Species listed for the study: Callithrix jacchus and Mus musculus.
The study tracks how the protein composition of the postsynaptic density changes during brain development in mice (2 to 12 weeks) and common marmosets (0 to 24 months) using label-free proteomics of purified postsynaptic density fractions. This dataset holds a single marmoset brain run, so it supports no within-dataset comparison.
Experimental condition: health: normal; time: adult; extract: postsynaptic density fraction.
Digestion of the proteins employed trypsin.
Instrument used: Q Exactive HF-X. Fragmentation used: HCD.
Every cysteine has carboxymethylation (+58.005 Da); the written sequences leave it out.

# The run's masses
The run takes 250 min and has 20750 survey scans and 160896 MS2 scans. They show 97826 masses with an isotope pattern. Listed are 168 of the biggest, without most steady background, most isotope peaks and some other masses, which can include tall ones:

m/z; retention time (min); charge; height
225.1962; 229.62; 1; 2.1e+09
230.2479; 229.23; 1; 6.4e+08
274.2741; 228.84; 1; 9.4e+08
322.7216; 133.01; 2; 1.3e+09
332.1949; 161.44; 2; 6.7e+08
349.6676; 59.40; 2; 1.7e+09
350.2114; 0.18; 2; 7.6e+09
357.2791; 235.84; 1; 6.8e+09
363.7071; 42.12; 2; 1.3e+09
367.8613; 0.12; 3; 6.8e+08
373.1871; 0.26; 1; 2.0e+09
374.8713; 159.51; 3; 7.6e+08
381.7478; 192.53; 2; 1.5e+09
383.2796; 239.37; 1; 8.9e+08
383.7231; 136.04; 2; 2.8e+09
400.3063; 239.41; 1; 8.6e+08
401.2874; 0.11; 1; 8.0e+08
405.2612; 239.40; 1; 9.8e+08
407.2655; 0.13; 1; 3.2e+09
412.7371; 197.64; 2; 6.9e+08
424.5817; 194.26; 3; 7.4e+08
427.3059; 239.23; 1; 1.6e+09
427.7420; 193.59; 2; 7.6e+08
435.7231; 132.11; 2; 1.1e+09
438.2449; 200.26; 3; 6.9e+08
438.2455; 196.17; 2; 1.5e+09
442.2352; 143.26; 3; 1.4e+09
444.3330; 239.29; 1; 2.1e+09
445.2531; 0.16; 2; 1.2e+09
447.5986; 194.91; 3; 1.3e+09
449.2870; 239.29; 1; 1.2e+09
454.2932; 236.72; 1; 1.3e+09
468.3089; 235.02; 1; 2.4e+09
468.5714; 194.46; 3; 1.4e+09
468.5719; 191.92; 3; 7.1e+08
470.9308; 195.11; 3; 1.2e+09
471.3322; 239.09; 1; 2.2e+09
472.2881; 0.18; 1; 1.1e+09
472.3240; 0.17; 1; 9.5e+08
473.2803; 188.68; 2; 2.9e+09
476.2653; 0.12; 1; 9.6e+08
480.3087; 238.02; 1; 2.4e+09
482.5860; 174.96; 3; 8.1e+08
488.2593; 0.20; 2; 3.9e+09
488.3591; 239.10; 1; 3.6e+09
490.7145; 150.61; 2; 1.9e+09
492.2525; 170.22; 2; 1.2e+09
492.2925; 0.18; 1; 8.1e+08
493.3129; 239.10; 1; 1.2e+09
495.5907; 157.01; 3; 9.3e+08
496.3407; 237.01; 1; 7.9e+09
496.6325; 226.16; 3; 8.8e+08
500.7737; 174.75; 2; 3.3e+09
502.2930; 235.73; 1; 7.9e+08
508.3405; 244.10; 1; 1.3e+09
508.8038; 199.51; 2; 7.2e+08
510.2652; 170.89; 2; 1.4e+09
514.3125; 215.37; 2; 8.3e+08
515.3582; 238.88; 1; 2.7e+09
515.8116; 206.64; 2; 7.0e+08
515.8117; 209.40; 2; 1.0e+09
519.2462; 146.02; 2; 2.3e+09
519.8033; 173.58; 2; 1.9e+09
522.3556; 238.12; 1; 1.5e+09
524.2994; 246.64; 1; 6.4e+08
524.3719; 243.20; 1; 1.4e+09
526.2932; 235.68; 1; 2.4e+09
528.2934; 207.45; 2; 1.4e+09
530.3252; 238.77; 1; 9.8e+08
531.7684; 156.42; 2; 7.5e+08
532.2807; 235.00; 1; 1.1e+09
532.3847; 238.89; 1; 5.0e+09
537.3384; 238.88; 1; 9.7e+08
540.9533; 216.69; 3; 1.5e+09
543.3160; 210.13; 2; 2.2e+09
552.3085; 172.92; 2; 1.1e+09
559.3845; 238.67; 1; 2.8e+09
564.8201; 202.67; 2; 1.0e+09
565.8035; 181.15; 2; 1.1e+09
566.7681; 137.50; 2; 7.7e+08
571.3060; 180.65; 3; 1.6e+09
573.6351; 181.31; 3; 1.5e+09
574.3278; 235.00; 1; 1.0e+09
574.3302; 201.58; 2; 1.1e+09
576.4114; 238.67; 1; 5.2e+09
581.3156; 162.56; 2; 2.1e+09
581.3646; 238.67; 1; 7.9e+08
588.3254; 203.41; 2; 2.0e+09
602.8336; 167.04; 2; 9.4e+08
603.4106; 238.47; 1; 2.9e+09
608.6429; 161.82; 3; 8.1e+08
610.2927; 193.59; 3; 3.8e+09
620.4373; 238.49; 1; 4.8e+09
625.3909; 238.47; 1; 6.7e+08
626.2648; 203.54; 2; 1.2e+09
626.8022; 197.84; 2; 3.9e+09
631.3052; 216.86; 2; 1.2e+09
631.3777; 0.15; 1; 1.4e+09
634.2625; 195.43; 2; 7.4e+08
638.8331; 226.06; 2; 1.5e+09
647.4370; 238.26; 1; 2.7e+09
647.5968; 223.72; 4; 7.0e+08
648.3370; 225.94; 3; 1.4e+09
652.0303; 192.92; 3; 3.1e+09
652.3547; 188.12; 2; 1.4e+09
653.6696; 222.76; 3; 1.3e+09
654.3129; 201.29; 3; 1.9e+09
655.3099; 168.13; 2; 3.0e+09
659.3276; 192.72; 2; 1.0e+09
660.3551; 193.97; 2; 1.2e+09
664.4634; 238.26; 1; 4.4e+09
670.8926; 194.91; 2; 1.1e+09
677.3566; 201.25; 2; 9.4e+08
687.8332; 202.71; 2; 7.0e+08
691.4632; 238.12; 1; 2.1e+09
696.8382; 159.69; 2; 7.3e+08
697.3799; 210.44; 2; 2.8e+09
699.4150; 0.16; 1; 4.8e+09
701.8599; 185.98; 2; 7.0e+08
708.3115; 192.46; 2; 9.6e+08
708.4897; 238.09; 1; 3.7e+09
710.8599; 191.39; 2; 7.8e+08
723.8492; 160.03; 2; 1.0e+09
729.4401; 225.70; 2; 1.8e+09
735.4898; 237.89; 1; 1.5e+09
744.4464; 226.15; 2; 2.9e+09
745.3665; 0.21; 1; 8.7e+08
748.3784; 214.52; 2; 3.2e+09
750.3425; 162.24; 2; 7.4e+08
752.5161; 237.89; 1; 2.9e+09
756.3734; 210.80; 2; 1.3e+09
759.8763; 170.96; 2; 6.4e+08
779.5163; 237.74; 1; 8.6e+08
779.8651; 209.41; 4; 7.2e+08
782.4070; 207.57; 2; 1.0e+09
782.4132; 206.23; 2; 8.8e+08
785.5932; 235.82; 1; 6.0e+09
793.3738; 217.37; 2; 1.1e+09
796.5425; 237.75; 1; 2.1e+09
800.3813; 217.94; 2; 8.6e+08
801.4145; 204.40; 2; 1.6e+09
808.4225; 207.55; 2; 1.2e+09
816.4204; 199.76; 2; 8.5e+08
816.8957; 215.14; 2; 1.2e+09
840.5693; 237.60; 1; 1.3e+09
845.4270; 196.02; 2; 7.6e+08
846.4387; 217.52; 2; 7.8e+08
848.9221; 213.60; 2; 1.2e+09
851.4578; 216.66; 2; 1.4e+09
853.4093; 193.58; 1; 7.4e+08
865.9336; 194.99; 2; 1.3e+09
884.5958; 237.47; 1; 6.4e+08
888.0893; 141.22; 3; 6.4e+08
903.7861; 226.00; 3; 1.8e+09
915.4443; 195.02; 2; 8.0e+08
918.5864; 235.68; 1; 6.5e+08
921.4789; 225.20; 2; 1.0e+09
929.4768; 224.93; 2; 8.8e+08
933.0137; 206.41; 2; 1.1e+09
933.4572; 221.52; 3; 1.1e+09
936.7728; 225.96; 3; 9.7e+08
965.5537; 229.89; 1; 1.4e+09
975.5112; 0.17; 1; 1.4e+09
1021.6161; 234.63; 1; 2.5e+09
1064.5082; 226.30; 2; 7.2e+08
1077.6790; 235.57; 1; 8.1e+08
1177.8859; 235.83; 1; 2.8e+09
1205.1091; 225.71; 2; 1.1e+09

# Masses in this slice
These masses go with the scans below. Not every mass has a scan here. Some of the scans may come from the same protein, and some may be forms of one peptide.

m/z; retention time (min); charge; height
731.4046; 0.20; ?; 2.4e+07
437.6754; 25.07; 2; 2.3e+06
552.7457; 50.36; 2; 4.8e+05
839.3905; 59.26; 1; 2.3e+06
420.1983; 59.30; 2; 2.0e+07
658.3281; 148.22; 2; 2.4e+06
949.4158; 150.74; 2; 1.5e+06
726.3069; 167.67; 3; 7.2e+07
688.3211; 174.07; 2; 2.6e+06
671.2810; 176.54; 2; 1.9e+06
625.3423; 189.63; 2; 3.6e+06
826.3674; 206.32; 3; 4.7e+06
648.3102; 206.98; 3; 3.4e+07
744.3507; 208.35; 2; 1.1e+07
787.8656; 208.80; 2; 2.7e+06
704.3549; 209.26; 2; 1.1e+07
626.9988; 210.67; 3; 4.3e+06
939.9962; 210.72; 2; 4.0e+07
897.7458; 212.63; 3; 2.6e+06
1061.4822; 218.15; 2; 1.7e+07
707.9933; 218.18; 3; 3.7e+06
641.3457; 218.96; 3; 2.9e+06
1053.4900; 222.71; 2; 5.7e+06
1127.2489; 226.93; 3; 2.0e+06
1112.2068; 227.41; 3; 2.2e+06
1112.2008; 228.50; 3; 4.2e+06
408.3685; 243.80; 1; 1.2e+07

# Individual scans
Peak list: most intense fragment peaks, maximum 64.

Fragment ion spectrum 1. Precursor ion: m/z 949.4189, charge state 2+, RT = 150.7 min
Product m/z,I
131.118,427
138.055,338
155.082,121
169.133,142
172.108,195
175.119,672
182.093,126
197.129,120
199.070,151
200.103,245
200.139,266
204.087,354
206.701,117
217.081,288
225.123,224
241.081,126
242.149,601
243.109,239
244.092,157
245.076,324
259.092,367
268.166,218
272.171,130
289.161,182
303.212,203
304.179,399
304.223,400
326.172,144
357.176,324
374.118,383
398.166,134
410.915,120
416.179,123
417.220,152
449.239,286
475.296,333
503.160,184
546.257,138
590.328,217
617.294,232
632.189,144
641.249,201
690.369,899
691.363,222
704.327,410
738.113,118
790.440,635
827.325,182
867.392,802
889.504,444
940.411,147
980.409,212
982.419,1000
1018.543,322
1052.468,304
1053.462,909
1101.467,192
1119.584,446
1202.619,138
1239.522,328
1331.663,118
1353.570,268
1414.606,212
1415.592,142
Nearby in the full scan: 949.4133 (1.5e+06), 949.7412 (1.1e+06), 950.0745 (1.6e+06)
What each peak is: 175.119 [y1 +R], 303.212 [y2 +K], 475.296 [y4 +AT], 590.328 [y5 +D], 790.440 [y7 +SL], 889.504 [y8 +V], 1018.543 [y9 +E], 1119.584 [y10 +T], 245.076 [b2 +DE], 374.118 [b3 +E], 503.160 [b4 +E], 217.081 [a2], 940.411 [p-H2O^2+]
Possible sequences:
1) DEEEEM(+15.99)TEVSLDATKR (99%)
Protein: Tenascin-R (TNR, F7C5R7)

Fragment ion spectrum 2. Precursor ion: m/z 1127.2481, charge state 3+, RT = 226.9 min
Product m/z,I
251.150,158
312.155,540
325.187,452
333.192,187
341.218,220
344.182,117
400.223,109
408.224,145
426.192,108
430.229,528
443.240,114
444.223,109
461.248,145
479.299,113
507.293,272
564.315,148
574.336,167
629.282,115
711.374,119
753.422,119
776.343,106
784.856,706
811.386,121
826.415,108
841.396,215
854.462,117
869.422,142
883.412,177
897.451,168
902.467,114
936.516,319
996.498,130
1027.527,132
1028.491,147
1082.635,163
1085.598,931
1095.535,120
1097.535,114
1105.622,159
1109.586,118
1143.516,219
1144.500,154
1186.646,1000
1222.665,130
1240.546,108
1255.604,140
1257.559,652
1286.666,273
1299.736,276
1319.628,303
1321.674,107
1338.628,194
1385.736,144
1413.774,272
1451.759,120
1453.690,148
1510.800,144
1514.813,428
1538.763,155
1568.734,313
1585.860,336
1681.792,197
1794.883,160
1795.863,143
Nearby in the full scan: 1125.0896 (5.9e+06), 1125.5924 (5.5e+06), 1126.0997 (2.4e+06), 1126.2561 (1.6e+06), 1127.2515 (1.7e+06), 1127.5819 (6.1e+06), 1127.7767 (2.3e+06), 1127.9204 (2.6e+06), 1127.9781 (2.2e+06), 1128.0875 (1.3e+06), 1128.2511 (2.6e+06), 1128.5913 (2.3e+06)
What each peak is: 333.192 [y2 +WK], 461.248 [y3 +Q], 574.336 [y4 +L], 1085.598 [y9], 1186.646 [y10 +T], 1299.736 [y11 +I], 1413.774 [y12 +N], 1514.813 [y13 +T], 1585.860 [y14 +A], 826.415 [b7], 897.451 [b8 +A], 1028.491 [b9 +M], 1143.516 [b10 +D], 1257.559 [b11 +N], 629.282 [b11^2+], 1453.690 [b13 +PV], 784.856 [b14^2+ +D], 1681.792 [b15 +L], 841.396 [b15^2+], 1794.883 [b16 +I], 1097.535 [b20^2+], 443.240 [y3-H2O], 444.223 [y3-NH3], 1240.546 [b11-NH3], 776.343 [b14-NH3^2+], 312.155 [internal PVD], 430.229 [internal TNIT]
Possible sequences:
1) ICTLVHTAMDNPVDLIATNITPTEALLQWK (99%)
Protein: Tenascin-R (TNR, F7C5R7)

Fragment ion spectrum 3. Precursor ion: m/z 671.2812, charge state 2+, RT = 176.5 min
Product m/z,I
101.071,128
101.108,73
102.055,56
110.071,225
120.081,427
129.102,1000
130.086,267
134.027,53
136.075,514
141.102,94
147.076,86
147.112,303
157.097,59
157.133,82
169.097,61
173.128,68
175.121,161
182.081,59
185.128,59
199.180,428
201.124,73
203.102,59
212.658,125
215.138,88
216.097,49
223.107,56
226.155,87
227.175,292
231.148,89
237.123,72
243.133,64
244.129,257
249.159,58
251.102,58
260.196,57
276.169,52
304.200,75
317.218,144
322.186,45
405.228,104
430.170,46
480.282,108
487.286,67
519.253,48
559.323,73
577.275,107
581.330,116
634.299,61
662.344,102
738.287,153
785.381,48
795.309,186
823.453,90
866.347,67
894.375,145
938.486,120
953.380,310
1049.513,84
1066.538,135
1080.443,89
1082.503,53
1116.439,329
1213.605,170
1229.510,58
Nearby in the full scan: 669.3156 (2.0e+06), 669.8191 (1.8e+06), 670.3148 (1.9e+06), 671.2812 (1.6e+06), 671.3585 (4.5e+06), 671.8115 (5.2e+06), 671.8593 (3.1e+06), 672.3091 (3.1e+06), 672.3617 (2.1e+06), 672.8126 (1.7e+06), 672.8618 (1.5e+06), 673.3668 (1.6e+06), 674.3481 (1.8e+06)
What each peak is: 175.121 [y1 +R], 634.299 [y5], 795.309 [y6 +C], 894.375 [y7 +V], 1080.443 [y9 +GE], 430.170 [b5-H2O], 101.071 [imm Q], 102.055 [imm E], 120.081 [imm F]
Possible sequences:
1) GGFGEVCACQVR (90%)
Protein: G protein-coupled receptor kinase 4 (Grk4, O70291, Mus musculus) (or a close relative)
Looks chimeric with: ILYSQCGDVMR [z=2] - 227.175 [b2], 405.228 [y3], 577.275 [y5], 738.287 [y6], 866.347 [y7], 953.380 [y8], 1116.439 [y9]

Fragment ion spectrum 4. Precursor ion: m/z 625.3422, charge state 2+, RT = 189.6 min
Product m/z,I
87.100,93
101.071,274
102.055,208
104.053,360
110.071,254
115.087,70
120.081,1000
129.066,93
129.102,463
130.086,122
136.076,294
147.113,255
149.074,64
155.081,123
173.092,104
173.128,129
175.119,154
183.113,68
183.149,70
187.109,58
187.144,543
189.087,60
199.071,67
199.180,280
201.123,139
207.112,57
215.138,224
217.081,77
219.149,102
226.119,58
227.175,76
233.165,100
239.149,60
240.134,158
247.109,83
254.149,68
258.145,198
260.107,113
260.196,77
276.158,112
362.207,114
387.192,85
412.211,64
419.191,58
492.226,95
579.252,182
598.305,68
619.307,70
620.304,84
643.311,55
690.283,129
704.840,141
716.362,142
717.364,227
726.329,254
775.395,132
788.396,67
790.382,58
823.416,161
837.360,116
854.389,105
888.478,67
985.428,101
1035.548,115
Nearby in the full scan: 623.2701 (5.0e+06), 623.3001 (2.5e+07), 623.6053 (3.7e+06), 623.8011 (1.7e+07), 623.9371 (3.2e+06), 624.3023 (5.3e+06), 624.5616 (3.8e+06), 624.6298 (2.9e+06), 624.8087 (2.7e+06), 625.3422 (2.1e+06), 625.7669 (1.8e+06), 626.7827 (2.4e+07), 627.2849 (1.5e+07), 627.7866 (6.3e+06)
What each peak is: 147.113 [y1 +K], 1035.548 [y9], 215.138 [b2 +TI], 362.207 [b3 +F], 775.395 [b7], 888.478 [b8 +L], 129.102 [y1-H2O], 130.086 [y1-NH3], 258.145 [y2-NH3], 187.144 [a2], 101.071 [imm Q], 102.055 [imm E], 120.081 [imm F]
Possible sequences:
1) TIFLNGELSQK (99%)
Protein: Tenascin-R (TNR, F7C5R7)

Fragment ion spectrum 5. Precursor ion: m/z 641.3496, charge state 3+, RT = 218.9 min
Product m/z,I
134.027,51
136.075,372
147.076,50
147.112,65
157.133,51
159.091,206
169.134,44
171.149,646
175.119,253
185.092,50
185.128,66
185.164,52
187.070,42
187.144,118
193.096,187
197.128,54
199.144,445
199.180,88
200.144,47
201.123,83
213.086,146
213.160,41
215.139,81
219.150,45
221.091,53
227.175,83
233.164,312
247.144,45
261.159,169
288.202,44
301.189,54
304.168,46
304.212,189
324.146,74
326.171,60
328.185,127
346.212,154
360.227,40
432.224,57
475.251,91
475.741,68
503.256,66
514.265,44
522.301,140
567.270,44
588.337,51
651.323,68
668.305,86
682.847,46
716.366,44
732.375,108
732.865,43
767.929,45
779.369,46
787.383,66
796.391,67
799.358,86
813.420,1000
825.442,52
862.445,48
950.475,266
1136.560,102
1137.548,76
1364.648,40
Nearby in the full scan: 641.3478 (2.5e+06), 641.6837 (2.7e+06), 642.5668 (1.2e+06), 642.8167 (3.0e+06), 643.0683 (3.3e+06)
What each peak is: 175.119 [y1 +R], 432.224 [y4 +GAE], 503.256 [y5 +A], 716.366 [y7 +NV], 813.420 [y8 +P], 950.475 [y9 +H], 475.741 [y9^2+], 1136.560 [y10 +W], 1364.648 [y12 +DL], 682.847 [y12^2+], 732.375 [y13^2+ +V], 862.445 [y15^2+ +FI], 199.144 [b2 +VV], 346.212 [b3 +F], 796.391 [y8-NH3], 171.149 [a2], 185.164 [internal IV-CO], 213.160 [internal IV], 219.150 [internal VF-CO], 233.164 [internal FI-CO], 247.144 [internal VF], 261.159 [internal FI], 324.146 [internal WH], 328.185 [internal IVD], 360.227 [internal VFI], 475.251 [internal FIVD], 514.265 [internal VDLW], 159.091 [imm W]
Possible sequences:
1) VVFIVDLWHPNVAGAER (99%)
Protein: Aspartate beta-hydroxylase domain-containing protein 1 (Asphd1, Q2TA57, Mus musculus)

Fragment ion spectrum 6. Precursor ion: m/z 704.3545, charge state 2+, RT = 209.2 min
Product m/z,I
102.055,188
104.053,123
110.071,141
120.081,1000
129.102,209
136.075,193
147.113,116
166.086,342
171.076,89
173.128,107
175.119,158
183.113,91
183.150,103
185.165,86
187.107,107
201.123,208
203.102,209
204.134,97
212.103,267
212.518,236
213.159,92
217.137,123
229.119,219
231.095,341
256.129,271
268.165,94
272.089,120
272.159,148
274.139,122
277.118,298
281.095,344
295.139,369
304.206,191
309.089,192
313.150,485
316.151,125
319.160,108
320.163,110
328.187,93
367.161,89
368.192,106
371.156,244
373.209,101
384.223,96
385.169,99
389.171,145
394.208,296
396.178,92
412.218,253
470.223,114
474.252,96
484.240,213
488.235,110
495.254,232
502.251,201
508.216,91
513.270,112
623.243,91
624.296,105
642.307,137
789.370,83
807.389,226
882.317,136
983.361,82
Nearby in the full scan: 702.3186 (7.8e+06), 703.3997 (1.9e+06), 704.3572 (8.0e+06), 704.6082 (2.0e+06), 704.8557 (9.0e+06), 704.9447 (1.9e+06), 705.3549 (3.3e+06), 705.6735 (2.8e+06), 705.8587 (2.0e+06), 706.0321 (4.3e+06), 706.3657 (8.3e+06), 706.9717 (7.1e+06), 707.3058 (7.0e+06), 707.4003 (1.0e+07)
What each peak is: 166.086 [y1 +F], 396.178 [y3 +TE], 807.389 [y7], 229.119 [b2 +LD], 316.151 [b3 +S], 502.251 [b5 +SV], 277.118 [y2-H2O], 789.370 [y7-H2O], 385.169 [b4-H2O], 484.240 [b5-H2O], 201.123 [a2], 256.129 [internal SSV-H2O], 274.139 [internal SSV], 295.139 [internal PNT-H2O], 313.150 [internal PNT], 373.209 [internal SSVV], 389.171 [internal DSSV], 412.218 [internal VPNT], 513.270 [internal PNTVT], 642.307 [internal PNTVTE], 102.055 [imm E], 120.081 [imm F]
Possible sequences:
1) LDSSVVPNTVTEF (99%)
Protein: Tenascin-R (TNR, F7C5R7)

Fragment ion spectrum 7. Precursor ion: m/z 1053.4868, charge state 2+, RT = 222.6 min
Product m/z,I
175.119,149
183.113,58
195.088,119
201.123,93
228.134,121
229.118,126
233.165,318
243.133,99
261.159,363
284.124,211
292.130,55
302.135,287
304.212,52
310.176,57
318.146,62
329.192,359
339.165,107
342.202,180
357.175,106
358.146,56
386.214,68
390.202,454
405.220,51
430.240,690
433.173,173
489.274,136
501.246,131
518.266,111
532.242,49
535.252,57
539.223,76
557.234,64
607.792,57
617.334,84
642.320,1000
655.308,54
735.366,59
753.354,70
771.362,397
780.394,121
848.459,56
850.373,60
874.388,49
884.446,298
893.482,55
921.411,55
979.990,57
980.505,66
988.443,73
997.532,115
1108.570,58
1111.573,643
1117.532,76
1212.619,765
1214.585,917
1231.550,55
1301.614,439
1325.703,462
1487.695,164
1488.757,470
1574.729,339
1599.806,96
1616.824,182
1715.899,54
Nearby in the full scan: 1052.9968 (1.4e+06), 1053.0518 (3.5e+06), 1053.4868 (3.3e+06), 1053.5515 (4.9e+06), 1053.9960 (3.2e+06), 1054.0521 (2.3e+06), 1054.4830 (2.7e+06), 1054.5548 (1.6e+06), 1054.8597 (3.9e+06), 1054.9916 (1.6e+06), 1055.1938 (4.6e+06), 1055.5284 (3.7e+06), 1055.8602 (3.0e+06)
What each peak is: 175.119 [y1 +R], 501.246 [y3 +YY], 850.373 [y6 +SFD], 921.411 [y7 +A], 1117.532 [y9 +PV], 1214.585 [y10 +P], 607.792 [y10^2+], 1301.614 [y11 +S], 1487.695 [y12 +W], 1574.729 [y13 +S], 302.135 [b3 +DSV], 433.173 [b4 +M], 532.242 [b5 +V], 284.124 [b3-H2O], 318.146 [internal SVM]
Possible sequences:
1) DSVMVSWSPPVASFDYYR (99%)
Protein: Tenascin-R (TNR, F7C5R7)

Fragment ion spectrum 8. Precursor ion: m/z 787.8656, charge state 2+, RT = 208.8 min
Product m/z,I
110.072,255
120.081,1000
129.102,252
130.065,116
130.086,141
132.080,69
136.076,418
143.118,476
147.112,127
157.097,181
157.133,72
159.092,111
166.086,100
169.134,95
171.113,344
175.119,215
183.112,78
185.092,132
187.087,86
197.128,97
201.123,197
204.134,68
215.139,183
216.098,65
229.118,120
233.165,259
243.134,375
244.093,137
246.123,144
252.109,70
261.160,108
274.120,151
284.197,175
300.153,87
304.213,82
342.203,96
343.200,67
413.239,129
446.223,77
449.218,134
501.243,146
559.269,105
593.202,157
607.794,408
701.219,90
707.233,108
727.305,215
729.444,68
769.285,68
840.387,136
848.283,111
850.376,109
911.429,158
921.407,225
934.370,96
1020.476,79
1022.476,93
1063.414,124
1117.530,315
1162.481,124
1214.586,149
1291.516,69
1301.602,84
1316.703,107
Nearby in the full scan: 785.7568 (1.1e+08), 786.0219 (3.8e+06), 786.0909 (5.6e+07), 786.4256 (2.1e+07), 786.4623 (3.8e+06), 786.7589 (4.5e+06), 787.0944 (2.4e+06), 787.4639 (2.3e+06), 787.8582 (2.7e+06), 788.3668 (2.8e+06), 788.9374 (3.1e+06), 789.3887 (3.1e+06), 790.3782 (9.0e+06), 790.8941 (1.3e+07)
Compared with scan 7, this peptide measures about 531.24 Da lighter. The peaks in common include that scan's y1, y3, y6, y7, y9, y10, y10^2+ and y11.
What each peak is: 175.119 [y1 +R], 501.243 [y3 +YY], 850.376 [y6 +SFD], 921.407 [y7 +A], 1020.476 [y8 +V], 1117.530 [y9 +P], 559.269 [y9^2+], 1214.586 [y10 +P], 607.794 [y10^2+], 1301.602 [y11 +S], 274.120 [b2 +SW], 246.123 [a2], 120.081 [imm F], 136.076 [imm Y], 159.092 [imm W]
Possible sequences:
1) SWSPPVASFDYYR (99%)
Protein: Tenascin-R (TNR, F7C5R7)

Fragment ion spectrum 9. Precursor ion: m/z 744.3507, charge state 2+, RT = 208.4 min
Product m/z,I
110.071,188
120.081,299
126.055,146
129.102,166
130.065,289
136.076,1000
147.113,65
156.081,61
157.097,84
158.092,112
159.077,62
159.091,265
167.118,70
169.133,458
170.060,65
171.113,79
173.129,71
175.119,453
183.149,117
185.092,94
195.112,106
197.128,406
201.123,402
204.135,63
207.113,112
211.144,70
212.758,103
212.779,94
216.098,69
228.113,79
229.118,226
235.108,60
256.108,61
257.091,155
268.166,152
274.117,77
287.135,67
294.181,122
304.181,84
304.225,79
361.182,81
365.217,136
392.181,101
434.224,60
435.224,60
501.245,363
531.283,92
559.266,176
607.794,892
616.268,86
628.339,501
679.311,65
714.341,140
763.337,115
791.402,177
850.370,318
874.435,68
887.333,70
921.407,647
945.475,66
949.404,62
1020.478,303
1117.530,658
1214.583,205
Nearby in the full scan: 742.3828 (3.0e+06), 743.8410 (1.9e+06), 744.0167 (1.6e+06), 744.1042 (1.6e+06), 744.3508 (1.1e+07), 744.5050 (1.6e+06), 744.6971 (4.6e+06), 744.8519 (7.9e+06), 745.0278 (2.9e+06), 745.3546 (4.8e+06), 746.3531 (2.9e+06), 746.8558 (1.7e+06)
Against scan 8, the neutral mass is about 87.03 Da lighter. Recurring here: scan 8's y3, y6, y7, y8, y9, y9^2+, y10 and y10^2+.
What each peak is: 175.119 [y1 +R], 501.245 [y3 +YY], 616.268 [y4 +D], 763.337 [y5 +F], 850.370 [y6 +S], 921.407 [y7 +A], 1020.478 [y8 +V], 1117.530 [y9 +P], 559.266 [y9^2+], 1214.583 [y10 +P], 607.794 [y10^2+], 274.117 [b2 +WS], 158.092 [y1-NH3], 256.108 [b2-H2O], 157.097 [internal SP-CO], 159.077 [internal AS], 167.118 [internal PP-CO], 169.133 [internal PV-CO], 171.113 [internal VA], 185.092 [internal SP], 195.112 [internal PP], 197.128 [internal PV], 207.113 [internal SF-CO], 235.108 [internal SF], 268.166 [internal PVA], 294.181 [internal PPV], 365.217 [internal PPVA], 120.081 [imm F], 136.076 [imm Y], 159.091 [imm W]
Possible sequences:
1) WSPPVASFDYYR (99%)
Protein: Tenascin-R (TNR, F7C5R7)

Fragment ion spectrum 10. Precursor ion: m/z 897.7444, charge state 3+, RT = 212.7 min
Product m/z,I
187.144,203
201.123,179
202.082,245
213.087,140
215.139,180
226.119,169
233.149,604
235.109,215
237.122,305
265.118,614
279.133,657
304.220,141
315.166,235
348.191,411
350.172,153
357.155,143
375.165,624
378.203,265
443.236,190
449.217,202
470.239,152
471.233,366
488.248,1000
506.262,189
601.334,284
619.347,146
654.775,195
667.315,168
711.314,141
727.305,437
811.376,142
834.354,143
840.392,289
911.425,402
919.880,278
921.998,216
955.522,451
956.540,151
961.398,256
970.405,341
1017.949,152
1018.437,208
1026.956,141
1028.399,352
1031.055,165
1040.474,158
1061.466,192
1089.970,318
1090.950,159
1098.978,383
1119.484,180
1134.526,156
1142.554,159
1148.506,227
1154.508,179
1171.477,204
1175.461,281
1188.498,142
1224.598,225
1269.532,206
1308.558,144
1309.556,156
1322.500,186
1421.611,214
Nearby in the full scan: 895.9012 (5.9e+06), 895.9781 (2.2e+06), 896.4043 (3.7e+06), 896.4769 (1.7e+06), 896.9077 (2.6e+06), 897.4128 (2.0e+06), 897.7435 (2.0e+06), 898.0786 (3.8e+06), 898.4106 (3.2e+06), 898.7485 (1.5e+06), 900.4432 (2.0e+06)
What each peak is: 233.149 [y2 +TI], 471.233 [b4], 811.376 [b7 +PQD], 1171.477 [b10 +CAQ], 1308.558 [b11 +H], 654.775 [b11^2+], 1421.611 [b12 +L], 711.314 [b12^2+], 919.880 [b16^2+], 970.405 [b17^2+ +T], 1026.956 [b18^2+ +L], 1098.978 [b20^2+ +SG], 1148.506 [b21^2+ +V], 215.139 [y2-H2O], 378.203 [y3-H2O], 961.398 [b17-H2O^2+], 1017.949 [b18-H2O^2+], 1018.437 [b18-NH3^2+], 1061.466 [b19-H2O^2+], 1089.970 [b20-H2O^2+], 443.236 [a4], 1309.556 [b11 isotope]
Possible sequences:
1) VFSHPQDCAQHLMNGDTLSGVYTI (90%)
Protein: Tenascin-R (TNR, F7C5R7)

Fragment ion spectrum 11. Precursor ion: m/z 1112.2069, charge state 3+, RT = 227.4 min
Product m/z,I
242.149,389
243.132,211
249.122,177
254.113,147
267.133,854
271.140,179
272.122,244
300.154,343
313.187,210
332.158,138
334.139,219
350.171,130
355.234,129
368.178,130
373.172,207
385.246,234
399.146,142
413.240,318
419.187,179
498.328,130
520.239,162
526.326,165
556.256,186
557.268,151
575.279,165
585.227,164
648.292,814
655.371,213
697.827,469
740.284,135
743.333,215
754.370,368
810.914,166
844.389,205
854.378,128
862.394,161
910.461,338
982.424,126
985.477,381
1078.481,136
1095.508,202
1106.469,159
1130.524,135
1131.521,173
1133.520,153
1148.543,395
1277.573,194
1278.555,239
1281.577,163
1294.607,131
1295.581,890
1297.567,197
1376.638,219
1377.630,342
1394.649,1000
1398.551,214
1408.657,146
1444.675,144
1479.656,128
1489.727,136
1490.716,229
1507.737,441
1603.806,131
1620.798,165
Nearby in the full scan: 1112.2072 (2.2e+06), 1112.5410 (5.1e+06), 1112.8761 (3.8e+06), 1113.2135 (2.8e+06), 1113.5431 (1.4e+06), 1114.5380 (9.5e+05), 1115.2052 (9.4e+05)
What each peak is: 267.133 [y2 +TF], 368.178 [y3 +T], 556.256 [y5 +TS], 1444.675 [y13], 243.132 [b2 +LE], 300.154 [b3 +G], 413.240 [b4 +L], 526.326 [b5 +L], 655.371 [b6 +E], 985.477 [b9 +NTD], 1148.543 [b10 +Y], 1295.581 [b11 +M(+15.99)], 1394.649 [b12 +V], 1507.737 [b13 +L], 1620.798 [b14 +L], 249.122 [y2-H2O], 350.171 [y3-H2O], 1130.524 [b10-H2O], 1131.521 [b10-NH3], 1277.573 [b11-H2O], 1278.555 [b11-NH3], 1376.638 [b12-H2O], 1377.630 [b12-NH3], 1489.727 [b13-H2O], 1490.716 [b13-NH3], 1603.806 [b14-NH3], 385.246 [a4], 498.328 [a5], 242.149 [internal LQ], 271.140 [internal QAA], 313.187 [internal LQA], 355.234 [internal LLQ]
Possible sequences:
1) LEGLLENTDYM(+15.99)VLLQAAQDTAWSSITSTTF (99%)
Protein: Tenascin-R (TNR, F7C5R7)

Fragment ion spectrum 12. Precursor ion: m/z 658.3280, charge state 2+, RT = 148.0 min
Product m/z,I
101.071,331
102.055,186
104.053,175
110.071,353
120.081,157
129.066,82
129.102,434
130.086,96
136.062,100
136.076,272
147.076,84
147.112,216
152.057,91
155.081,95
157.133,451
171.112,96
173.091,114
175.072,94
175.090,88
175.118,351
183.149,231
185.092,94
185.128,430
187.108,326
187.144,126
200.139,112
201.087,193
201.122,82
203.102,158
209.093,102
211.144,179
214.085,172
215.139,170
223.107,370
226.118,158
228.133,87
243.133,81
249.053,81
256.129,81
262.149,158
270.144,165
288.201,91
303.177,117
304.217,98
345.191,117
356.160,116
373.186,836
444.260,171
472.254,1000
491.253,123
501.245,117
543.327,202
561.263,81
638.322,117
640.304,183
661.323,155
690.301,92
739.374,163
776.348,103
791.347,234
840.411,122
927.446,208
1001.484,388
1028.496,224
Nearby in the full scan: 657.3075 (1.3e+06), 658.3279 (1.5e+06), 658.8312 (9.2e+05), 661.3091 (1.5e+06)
What each peak is: 175.118 [y1 +R], 491.253 [y5], 638.322 [y6 +F], 739.374 [y7 +T], 840.411 [y8 +T], 927.446 [y9 +S], 1028.496 [y10 +T], 175.072 [b2 +SS], 373.186 [y4-NH3], 270.144 [b3-H2O], 147.076 [a2], 120.081 [imm F]
Possible sequences:
1) SSITSTTFTTGGR (99%)
Protein: Tenascin-R (TNR, F7C5R7)

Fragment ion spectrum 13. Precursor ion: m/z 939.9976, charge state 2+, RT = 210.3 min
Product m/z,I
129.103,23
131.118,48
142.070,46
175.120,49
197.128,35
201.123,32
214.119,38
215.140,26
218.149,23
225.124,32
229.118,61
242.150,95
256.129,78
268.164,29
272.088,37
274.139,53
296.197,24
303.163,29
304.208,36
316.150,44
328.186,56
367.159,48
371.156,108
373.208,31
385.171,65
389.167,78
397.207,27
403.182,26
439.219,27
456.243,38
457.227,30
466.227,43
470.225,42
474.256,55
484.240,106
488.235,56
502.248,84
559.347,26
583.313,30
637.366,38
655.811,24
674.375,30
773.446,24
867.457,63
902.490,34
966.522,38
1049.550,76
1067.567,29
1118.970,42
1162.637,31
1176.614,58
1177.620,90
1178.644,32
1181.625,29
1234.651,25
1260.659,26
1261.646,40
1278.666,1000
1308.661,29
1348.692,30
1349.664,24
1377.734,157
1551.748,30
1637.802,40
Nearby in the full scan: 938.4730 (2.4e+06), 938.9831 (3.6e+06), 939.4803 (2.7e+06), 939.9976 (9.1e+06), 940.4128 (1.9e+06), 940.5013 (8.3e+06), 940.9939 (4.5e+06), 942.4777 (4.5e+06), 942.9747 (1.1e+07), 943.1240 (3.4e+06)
Relative to scan 6, this peptide measures about 471.29 Da heavier. The peaks in common include that scan's b2, b3 and b5. Shifted by that mass: that scan's y1 to 637.366 (y5 here), y3 to 867.457 (y7 here), y7 to 1278.666 (y11 here).
What each peak is: 175.120 [y1 +R], 637.366 [y5], 867.457 [y7 +TE], 966.522 [y8 +V], 1067.567 [y9 +T], 1181.625 [y10 +N], 1278.666 [y11 +P], 1377.734 [y12 +V], 229.118 [b2 +LD], 316.150 [b3 +S], 403.182 [b4 +S], 502.248 [b5 +V], 1260.659 [y11-H2O], 1261.646 [y11-NH3], 385.171 [b4-H2O], 484.240 [b5-H2O], 583.313 [b6-H2O], 201.123 [a2], 474.256 [a5], 197.128 [internal VP], 215.140 [internal TI], 256.129 [internal SSV-H2O], 274.139 [internal SSV], 296.197 [internal VVP], 373.208 [internal SSVV], 389.167 [internal DSSV]
Possible sequences:
1) LDSSVVPNTVTEFTITR (99%)
Protein: Tenascin-R (TNR, F7C5R7)

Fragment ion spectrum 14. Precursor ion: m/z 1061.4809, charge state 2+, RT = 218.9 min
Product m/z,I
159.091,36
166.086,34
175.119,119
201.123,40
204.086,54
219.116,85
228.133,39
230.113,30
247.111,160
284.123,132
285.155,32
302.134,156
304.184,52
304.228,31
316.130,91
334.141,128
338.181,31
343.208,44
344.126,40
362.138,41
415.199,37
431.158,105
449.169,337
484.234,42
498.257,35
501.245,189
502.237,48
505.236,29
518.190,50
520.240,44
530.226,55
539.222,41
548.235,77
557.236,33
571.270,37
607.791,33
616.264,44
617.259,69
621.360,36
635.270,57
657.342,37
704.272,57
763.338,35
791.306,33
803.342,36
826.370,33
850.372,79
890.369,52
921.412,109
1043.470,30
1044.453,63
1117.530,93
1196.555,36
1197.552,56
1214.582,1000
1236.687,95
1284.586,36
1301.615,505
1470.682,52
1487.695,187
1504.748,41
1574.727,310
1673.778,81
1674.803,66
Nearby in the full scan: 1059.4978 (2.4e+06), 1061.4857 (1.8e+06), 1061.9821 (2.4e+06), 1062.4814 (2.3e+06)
Relative to scan 7, this peptide measures about 15.99 Da heavier. The peaks in common include that scan's y6, y7, y9, y10, y10^2+, y11, y12 and y13. Shifted by that mass: that scan's b4 to 449.169, b5 to 548.235.
What each peak is: 175.119 [y1 +R], 338.181 [y2 +Y], 501.245 [y3 +Y], 763.338 [y5 +FD], 850.372 [y6 +S], 921.412 [y7 +A], 1117.530 [y9 +PV], 1214.582 [y10 +P], 607.791 [y10^2+], 1301.615 [y11 +S], 1487.695 [y12 +W], 1574.727 [y13 +S], 1673.778 [y14 +V], 302.134 [b3 +DSV], 449.169 [b4 +M(+15.99)], 548.235 [b5 +V], 635.270 [b6 +S], 1197.552 [y10-NH3], 1284.586 [y11-NH3], 284.123 [b3-H2O], 431.158 [b4-H2O], 530.226 [b5-H2O], 571.270 [b6-CH4SO], 617.259 [b6-H2O], 803.342 [b7-H2O], 890.369 [b8-H2O], 520.240 [a5], 219.116 [internal VM(+15.99)-CO], 247.111 [internal VM(+15.99)], 316.130 [internal SVM(+15.99)-H2O], 334.141 [internal SVM(+15.99)], 159.091 [imm W]
Possible sequences:
1) DSVM(+15.99)VSWSPPVASFDYYR (99%)
Protein: Tenascin-R (TNR, F7C5R7)

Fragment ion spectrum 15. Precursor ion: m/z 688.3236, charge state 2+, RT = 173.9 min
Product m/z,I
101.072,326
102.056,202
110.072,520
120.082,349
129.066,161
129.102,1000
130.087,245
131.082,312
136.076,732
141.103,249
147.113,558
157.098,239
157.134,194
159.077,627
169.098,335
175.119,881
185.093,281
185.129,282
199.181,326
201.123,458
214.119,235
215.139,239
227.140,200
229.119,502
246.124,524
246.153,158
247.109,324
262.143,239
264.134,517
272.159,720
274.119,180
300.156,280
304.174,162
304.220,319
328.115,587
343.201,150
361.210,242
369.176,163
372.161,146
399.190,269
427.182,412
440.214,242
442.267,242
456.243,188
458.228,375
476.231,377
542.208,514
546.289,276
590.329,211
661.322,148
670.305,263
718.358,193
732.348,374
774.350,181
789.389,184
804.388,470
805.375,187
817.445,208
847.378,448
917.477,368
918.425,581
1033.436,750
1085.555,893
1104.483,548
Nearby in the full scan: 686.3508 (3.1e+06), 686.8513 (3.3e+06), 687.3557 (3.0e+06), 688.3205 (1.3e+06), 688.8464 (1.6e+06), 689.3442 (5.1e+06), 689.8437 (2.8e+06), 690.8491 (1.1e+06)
What each peak is: 175.119 [y1 +R], 546.289 [y4 +LEE], 661.322 [y5 +D], 732.348 [y6 +A], 847.378 [y7 +D], 918.425 [y8 +A], 1033.436 [y9 +D], 1104.483 [y10 +A], 159.077 [b2 +SA], 272.159 [b3 +L], 343.201 [b4 +A], 458.228 [b5 +D], 440.214 [b5-H2O], 131.082 [a2], 300.156 [internal LAD], 102.056 [imm E]
Possible sequences:
1) SALADADADLEER (99%)
Protein: Charged multivesicular body protein 2a (Chmp2a, Q9DB34, Mus musculus)

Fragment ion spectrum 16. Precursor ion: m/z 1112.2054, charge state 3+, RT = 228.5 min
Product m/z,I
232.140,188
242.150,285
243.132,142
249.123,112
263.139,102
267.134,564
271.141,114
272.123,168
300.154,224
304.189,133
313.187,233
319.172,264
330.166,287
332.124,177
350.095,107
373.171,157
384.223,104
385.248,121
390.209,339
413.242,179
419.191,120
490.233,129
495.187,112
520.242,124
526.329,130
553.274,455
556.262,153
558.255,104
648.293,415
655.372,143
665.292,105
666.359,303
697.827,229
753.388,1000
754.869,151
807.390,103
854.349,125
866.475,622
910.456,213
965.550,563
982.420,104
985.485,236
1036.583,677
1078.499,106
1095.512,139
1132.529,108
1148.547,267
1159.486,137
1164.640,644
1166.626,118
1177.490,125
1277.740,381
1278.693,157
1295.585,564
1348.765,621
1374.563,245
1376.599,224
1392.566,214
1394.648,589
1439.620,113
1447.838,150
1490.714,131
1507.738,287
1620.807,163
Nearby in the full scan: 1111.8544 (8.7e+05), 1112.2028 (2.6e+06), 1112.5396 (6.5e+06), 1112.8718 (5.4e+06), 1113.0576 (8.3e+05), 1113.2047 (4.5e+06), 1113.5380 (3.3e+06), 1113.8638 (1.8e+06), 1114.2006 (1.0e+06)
The same precursor as scan 11. The peaks in common include that scan's b9, b10, b11, b12, b13, b14, y2 and y5.
What each peak is: 267.134 [y2 +TF], 556.262 [y5 +TST], 243.132 [b2 +LE], 300.154 [b3 +G], 413.242 [b4 +L], 526.329 [b5 +L], 655.372 [b6 +E], 985.485 [b9 +NTD], 1148.547 [b10 +Y], 1295.585 [b11 +M(+15.99)], 1394.648 [b12 +V], 1507.738 [b13 +L], 1620.807 [b14 +L], 249.123 [y2-H2O], 1490.714 [b13-NH3], 385.248 [a4], 271.141 [internal QAA], 313.187 [internal LQA], 384.223 [internal LQAA]
Possible sequences:
1) LEGLLENTDYM(+15.99)VLLQAAQDTAWSSITSTTF (90%)
Protein: Tenascin-R (TNR, F7C5R7)

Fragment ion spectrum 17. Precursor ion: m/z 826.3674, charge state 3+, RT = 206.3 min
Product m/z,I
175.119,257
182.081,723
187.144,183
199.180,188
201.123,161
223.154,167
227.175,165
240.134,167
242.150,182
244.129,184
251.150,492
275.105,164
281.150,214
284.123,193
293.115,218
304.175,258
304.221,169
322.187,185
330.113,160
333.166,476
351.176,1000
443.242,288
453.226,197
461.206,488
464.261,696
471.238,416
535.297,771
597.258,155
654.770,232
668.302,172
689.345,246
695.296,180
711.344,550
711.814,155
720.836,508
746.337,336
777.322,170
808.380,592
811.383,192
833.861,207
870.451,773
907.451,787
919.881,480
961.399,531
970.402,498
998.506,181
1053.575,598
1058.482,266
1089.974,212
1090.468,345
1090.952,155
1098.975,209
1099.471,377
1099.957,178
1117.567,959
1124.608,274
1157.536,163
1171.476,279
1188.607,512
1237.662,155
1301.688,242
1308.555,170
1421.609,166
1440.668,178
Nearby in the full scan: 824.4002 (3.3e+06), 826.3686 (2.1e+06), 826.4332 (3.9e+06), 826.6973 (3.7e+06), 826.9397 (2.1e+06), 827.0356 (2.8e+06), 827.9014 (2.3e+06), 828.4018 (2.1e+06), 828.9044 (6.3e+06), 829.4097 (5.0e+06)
Relative to scan 10, the neutral mass is about 214.13 Da lighter. The peaks in common include scan 10's b7, b10, b11, b11^2+, b12, b16^2+, b17^2+ and b20^2+.
What each peak is: 182.081 [y1 +Y], 281.150 [y2 +V], 471.238 [b4], 811.383 [b7 +PQD], 1171.476 [b10 +CAQ], 1308.555 [b11 +H], 654.770 [b11^2+], 1421.609 [b12 +L], 833.861 [b14^2+ +MN], 919.881 [b16^2+ +GD], 970.402 [b17^2+ +T], 1098.975 [b20^2+ +LSG], 453.226 [b4-H2O], 961.399 [b17-H2O^2+], 1089.974 [b20-H2O^2+], 1090.468 [b20-NH3^2+], 443.242 [a4], 244.129 [internal SGV], 1099.471 [b20^2+ isotope]
Possible sequences:
1) VFSHPQDCAQHLMNGDTLSGVY (90%)
Protein: Tenascin-R (TNR, F7C5R7)

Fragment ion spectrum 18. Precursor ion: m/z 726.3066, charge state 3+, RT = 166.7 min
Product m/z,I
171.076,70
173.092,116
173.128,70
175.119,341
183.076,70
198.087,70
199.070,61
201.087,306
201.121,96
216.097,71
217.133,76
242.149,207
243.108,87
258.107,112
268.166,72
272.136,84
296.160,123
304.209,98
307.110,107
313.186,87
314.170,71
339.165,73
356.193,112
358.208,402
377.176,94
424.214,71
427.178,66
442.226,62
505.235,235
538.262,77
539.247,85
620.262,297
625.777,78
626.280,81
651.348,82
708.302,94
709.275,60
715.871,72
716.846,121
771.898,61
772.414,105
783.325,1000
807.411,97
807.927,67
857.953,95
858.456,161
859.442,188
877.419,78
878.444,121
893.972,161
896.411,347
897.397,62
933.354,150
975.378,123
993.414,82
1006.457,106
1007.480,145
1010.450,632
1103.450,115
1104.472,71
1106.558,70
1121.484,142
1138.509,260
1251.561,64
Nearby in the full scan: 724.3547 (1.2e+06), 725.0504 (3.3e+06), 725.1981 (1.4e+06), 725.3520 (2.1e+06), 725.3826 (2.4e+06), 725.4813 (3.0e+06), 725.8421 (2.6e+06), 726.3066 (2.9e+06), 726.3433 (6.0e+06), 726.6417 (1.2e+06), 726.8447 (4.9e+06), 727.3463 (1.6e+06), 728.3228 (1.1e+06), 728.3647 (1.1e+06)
What each peak is: 975.378 [y8], 933.354 [b8], 1103.450 [b10 +VA], 171.076 [b2-H2O]
Possible sequences:
1) STEDRDNDVAVTNCAMSYK (60%)
Protein: Tenascin-R (TNR, F7C5R7), if the peptide is right

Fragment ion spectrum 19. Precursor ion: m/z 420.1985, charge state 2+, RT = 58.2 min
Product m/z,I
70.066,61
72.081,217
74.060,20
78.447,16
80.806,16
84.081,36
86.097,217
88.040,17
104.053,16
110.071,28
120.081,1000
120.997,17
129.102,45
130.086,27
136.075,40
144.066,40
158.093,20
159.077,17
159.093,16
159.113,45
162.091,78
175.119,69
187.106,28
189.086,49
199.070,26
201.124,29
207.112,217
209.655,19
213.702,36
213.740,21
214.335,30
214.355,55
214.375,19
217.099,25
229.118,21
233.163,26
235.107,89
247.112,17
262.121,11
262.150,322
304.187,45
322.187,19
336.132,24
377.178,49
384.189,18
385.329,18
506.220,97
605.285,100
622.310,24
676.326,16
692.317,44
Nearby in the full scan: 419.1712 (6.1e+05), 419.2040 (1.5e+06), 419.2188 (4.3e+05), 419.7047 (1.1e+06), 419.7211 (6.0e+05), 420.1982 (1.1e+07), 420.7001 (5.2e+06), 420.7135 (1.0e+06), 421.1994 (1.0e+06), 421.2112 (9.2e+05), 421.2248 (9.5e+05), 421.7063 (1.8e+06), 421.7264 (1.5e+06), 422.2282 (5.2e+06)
What each peak is: 175.119 [y1 +R], 262.150 [y2 +S], 377.178 [y3 +D], 506.220 [y4 +E], 605.285 [y5 +V], 692.317 [y6 +S], 235.107 [b2 +FS], 158.093 [y1-NH3], 217.099 [b2-H2O], 207.112 [a2], 159.113 [internal SV-CO], 187.106 [internal SV], 201.124 [internal VE-CO], 229.118 [internal VE], 72.081 [imm V], 88.040 [imm D], 120.081 [imm F]
Possible sequences:
1) FSVEDSR (99%)
Protein: Tenascin-R (TNR, F7C5R7)

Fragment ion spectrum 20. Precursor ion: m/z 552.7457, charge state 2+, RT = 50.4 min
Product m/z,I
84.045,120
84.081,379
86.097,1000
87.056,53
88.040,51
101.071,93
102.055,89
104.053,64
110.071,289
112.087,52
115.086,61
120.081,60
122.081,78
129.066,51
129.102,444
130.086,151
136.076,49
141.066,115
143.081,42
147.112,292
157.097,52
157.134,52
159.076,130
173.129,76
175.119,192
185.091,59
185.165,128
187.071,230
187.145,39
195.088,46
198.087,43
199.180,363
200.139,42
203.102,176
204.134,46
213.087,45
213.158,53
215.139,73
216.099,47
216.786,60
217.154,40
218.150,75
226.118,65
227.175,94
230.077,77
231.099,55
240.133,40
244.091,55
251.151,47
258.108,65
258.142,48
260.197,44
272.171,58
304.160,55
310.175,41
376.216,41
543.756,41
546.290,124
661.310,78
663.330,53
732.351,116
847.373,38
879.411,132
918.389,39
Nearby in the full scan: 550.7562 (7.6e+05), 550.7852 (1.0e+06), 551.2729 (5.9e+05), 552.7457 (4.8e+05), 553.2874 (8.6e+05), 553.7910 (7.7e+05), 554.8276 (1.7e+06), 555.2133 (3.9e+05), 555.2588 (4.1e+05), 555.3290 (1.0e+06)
Compared with scan 15, the neutral mass is about 271.16 Da lighter. The peaks in common include scan 15's y1, y4, y5, y6 and y7. Shifted by that mass: that scan's b5 to 187.071 (b2 here).
What each peak is: 175.119 [y1 +R], 304.160 [y2 +E], 546.290 [y4 +LE], 661.310 [y5 +D], 732.351 [y6 +A], 847.373 [y7 +D], 187.071 [b2 +AD], 258.108 [b3 +A], 159.076 [a2], 84.045 [imm E-H2O], 86.097 [imm L/I], 88.040 [imm D], 102.055 [imm E], 112.087 [imm R-NH3]
Possible sequences:
1) ADADADLEER (99%)
Protein: Charged multivesicular body protein 2a (Chmp2a, Q9DB34, Mus musculus)

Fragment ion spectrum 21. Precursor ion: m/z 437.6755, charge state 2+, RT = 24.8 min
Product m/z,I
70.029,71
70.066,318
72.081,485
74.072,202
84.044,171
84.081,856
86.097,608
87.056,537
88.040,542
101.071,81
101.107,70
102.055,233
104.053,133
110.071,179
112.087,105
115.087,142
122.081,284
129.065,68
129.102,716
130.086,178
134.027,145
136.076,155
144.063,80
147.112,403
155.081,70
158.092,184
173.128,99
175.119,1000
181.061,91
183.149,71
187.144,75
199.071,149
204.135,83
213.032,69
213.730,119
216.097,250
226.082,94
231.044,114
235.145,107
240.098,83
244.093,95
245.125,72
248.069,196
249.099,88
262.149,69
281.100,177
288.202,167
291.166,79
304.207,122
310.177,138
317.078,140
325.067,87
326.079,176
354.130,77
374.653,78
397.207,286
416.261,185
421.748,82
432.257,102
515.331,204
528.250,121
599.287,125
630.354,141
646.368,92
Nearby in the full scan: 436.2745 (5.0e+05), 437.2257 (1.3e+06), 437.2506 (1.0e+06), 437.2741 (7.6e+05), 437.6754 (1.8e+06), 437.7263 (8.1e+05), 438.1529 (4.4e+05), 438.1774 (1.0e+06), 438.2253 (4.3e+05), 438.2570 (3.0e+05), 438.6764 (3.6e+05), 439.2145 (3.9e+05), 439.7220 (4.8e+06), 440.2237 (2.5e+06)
What each peak is: 147.112 [y1 +K], 310.177 [y2 +Y], 397.207 [y3 +S], 528.250 [y4 +M], 599.287 [y5 +A], 129.102 [y1-H2O], 130.086 [y1-NH3], 87.056 [a1], 248.069 [a2], 84.081 [imm K-NH3], 101.107 [imm K], 104.053 [imm M], 136.076 [imm Y]
Possible sequences:
1) NCAMSYK (85%)
Protein: Tenascin-R (TNR, F7C5R7)

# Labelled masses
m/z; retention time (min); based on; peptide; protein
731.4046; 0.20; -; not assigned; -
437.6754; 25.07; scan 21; NCAMSYK; TNR
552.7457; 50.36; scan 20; ADADADLEER; Chmp2a
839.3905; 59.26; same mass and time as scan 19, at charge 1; FSVEDSR; TNR
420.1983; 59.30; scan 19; FSVEDSR; TNR
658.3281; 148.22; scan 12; SSITSTTFTTGGR; TNR
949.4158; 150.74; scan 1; DEEEEM(+15.99)TEVSLDATKR; TNR
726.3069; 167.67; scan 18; STEDRDNDVAVTNCAMSYK (uncertain); TNR, if the peptide is right
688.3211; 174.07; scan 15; SALADADADLEER; Chmp2a
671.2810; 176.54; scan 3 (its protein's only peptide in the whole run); GGFGEVCACQVR; Grk4 (or a close relative) (rests on one peptide)
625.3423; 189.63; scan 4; TIFLNGELSQK; TNR
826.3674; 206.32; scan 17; VFSHPQDCAQHLMNGDTLSGVY; TNR
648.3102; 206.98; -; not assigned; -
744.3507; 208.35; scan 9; WSPPVASFDYYR; TNR
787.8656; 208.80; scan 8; SWSPPVASFDYYR; TNR
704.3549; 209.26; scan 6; LDSSVVPNTVTEF; TNR
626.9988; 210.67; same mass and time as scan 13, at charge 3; LDSSVVPNTVTEFTITR; TNR
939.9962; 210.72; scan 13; LDSSVVPNTVTEFTITR; TNR
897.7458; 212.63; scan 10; VFSHPQDCAQHLMNGDTLSGVYTI; TNR
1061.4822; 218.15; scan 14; DSVM(+15.99)VSWSPPVASFDYYR; TNR
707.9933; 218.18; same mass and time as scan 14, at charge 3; DSVM(+15.99)VSWSPPVASFDYYR; TNR
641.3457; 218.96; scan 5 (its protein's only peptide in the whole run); VVFIVDLWHPNVAGAER; Asphd1 (rests on one peptide)
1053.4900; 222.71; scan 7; DSVMVSWSPPVASFDYYR; TNR
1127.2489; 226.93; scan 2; ICTLVHTAMDNPVDLIATNITPTEALLQWK; TNR
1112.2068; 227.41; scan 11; LEGLLENTDYM(+15.99)VLLQAAQDTAWSSITSTTF; TNR
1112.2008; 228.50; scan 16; LEGLLENTDYM(+15.99)VLLQAAQDTAWSSITSTTF; TNR
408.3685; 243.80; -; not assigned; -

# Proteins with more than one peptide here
- Scans 1, 2, 4, 6, 7, 8, 9, 10, 11, 12, 13, 14, 16, 17, 19 and 21: 14 peptides of Tenascin-R (TNR, F7C5R7). These scans cover residues 812-827, 878-895, 906-922, 945-974, 1096-1163, 1244-1250 and 1289-1295 of its 1358 residues. Scan 18 may belong here too.
- Scans 15 and 20: 2 peptides of Charged multivesicular body protein 2a (Chmp2a, Q9DB34, Mus musculus). These scans cover residues 203-215 of its 222 residues.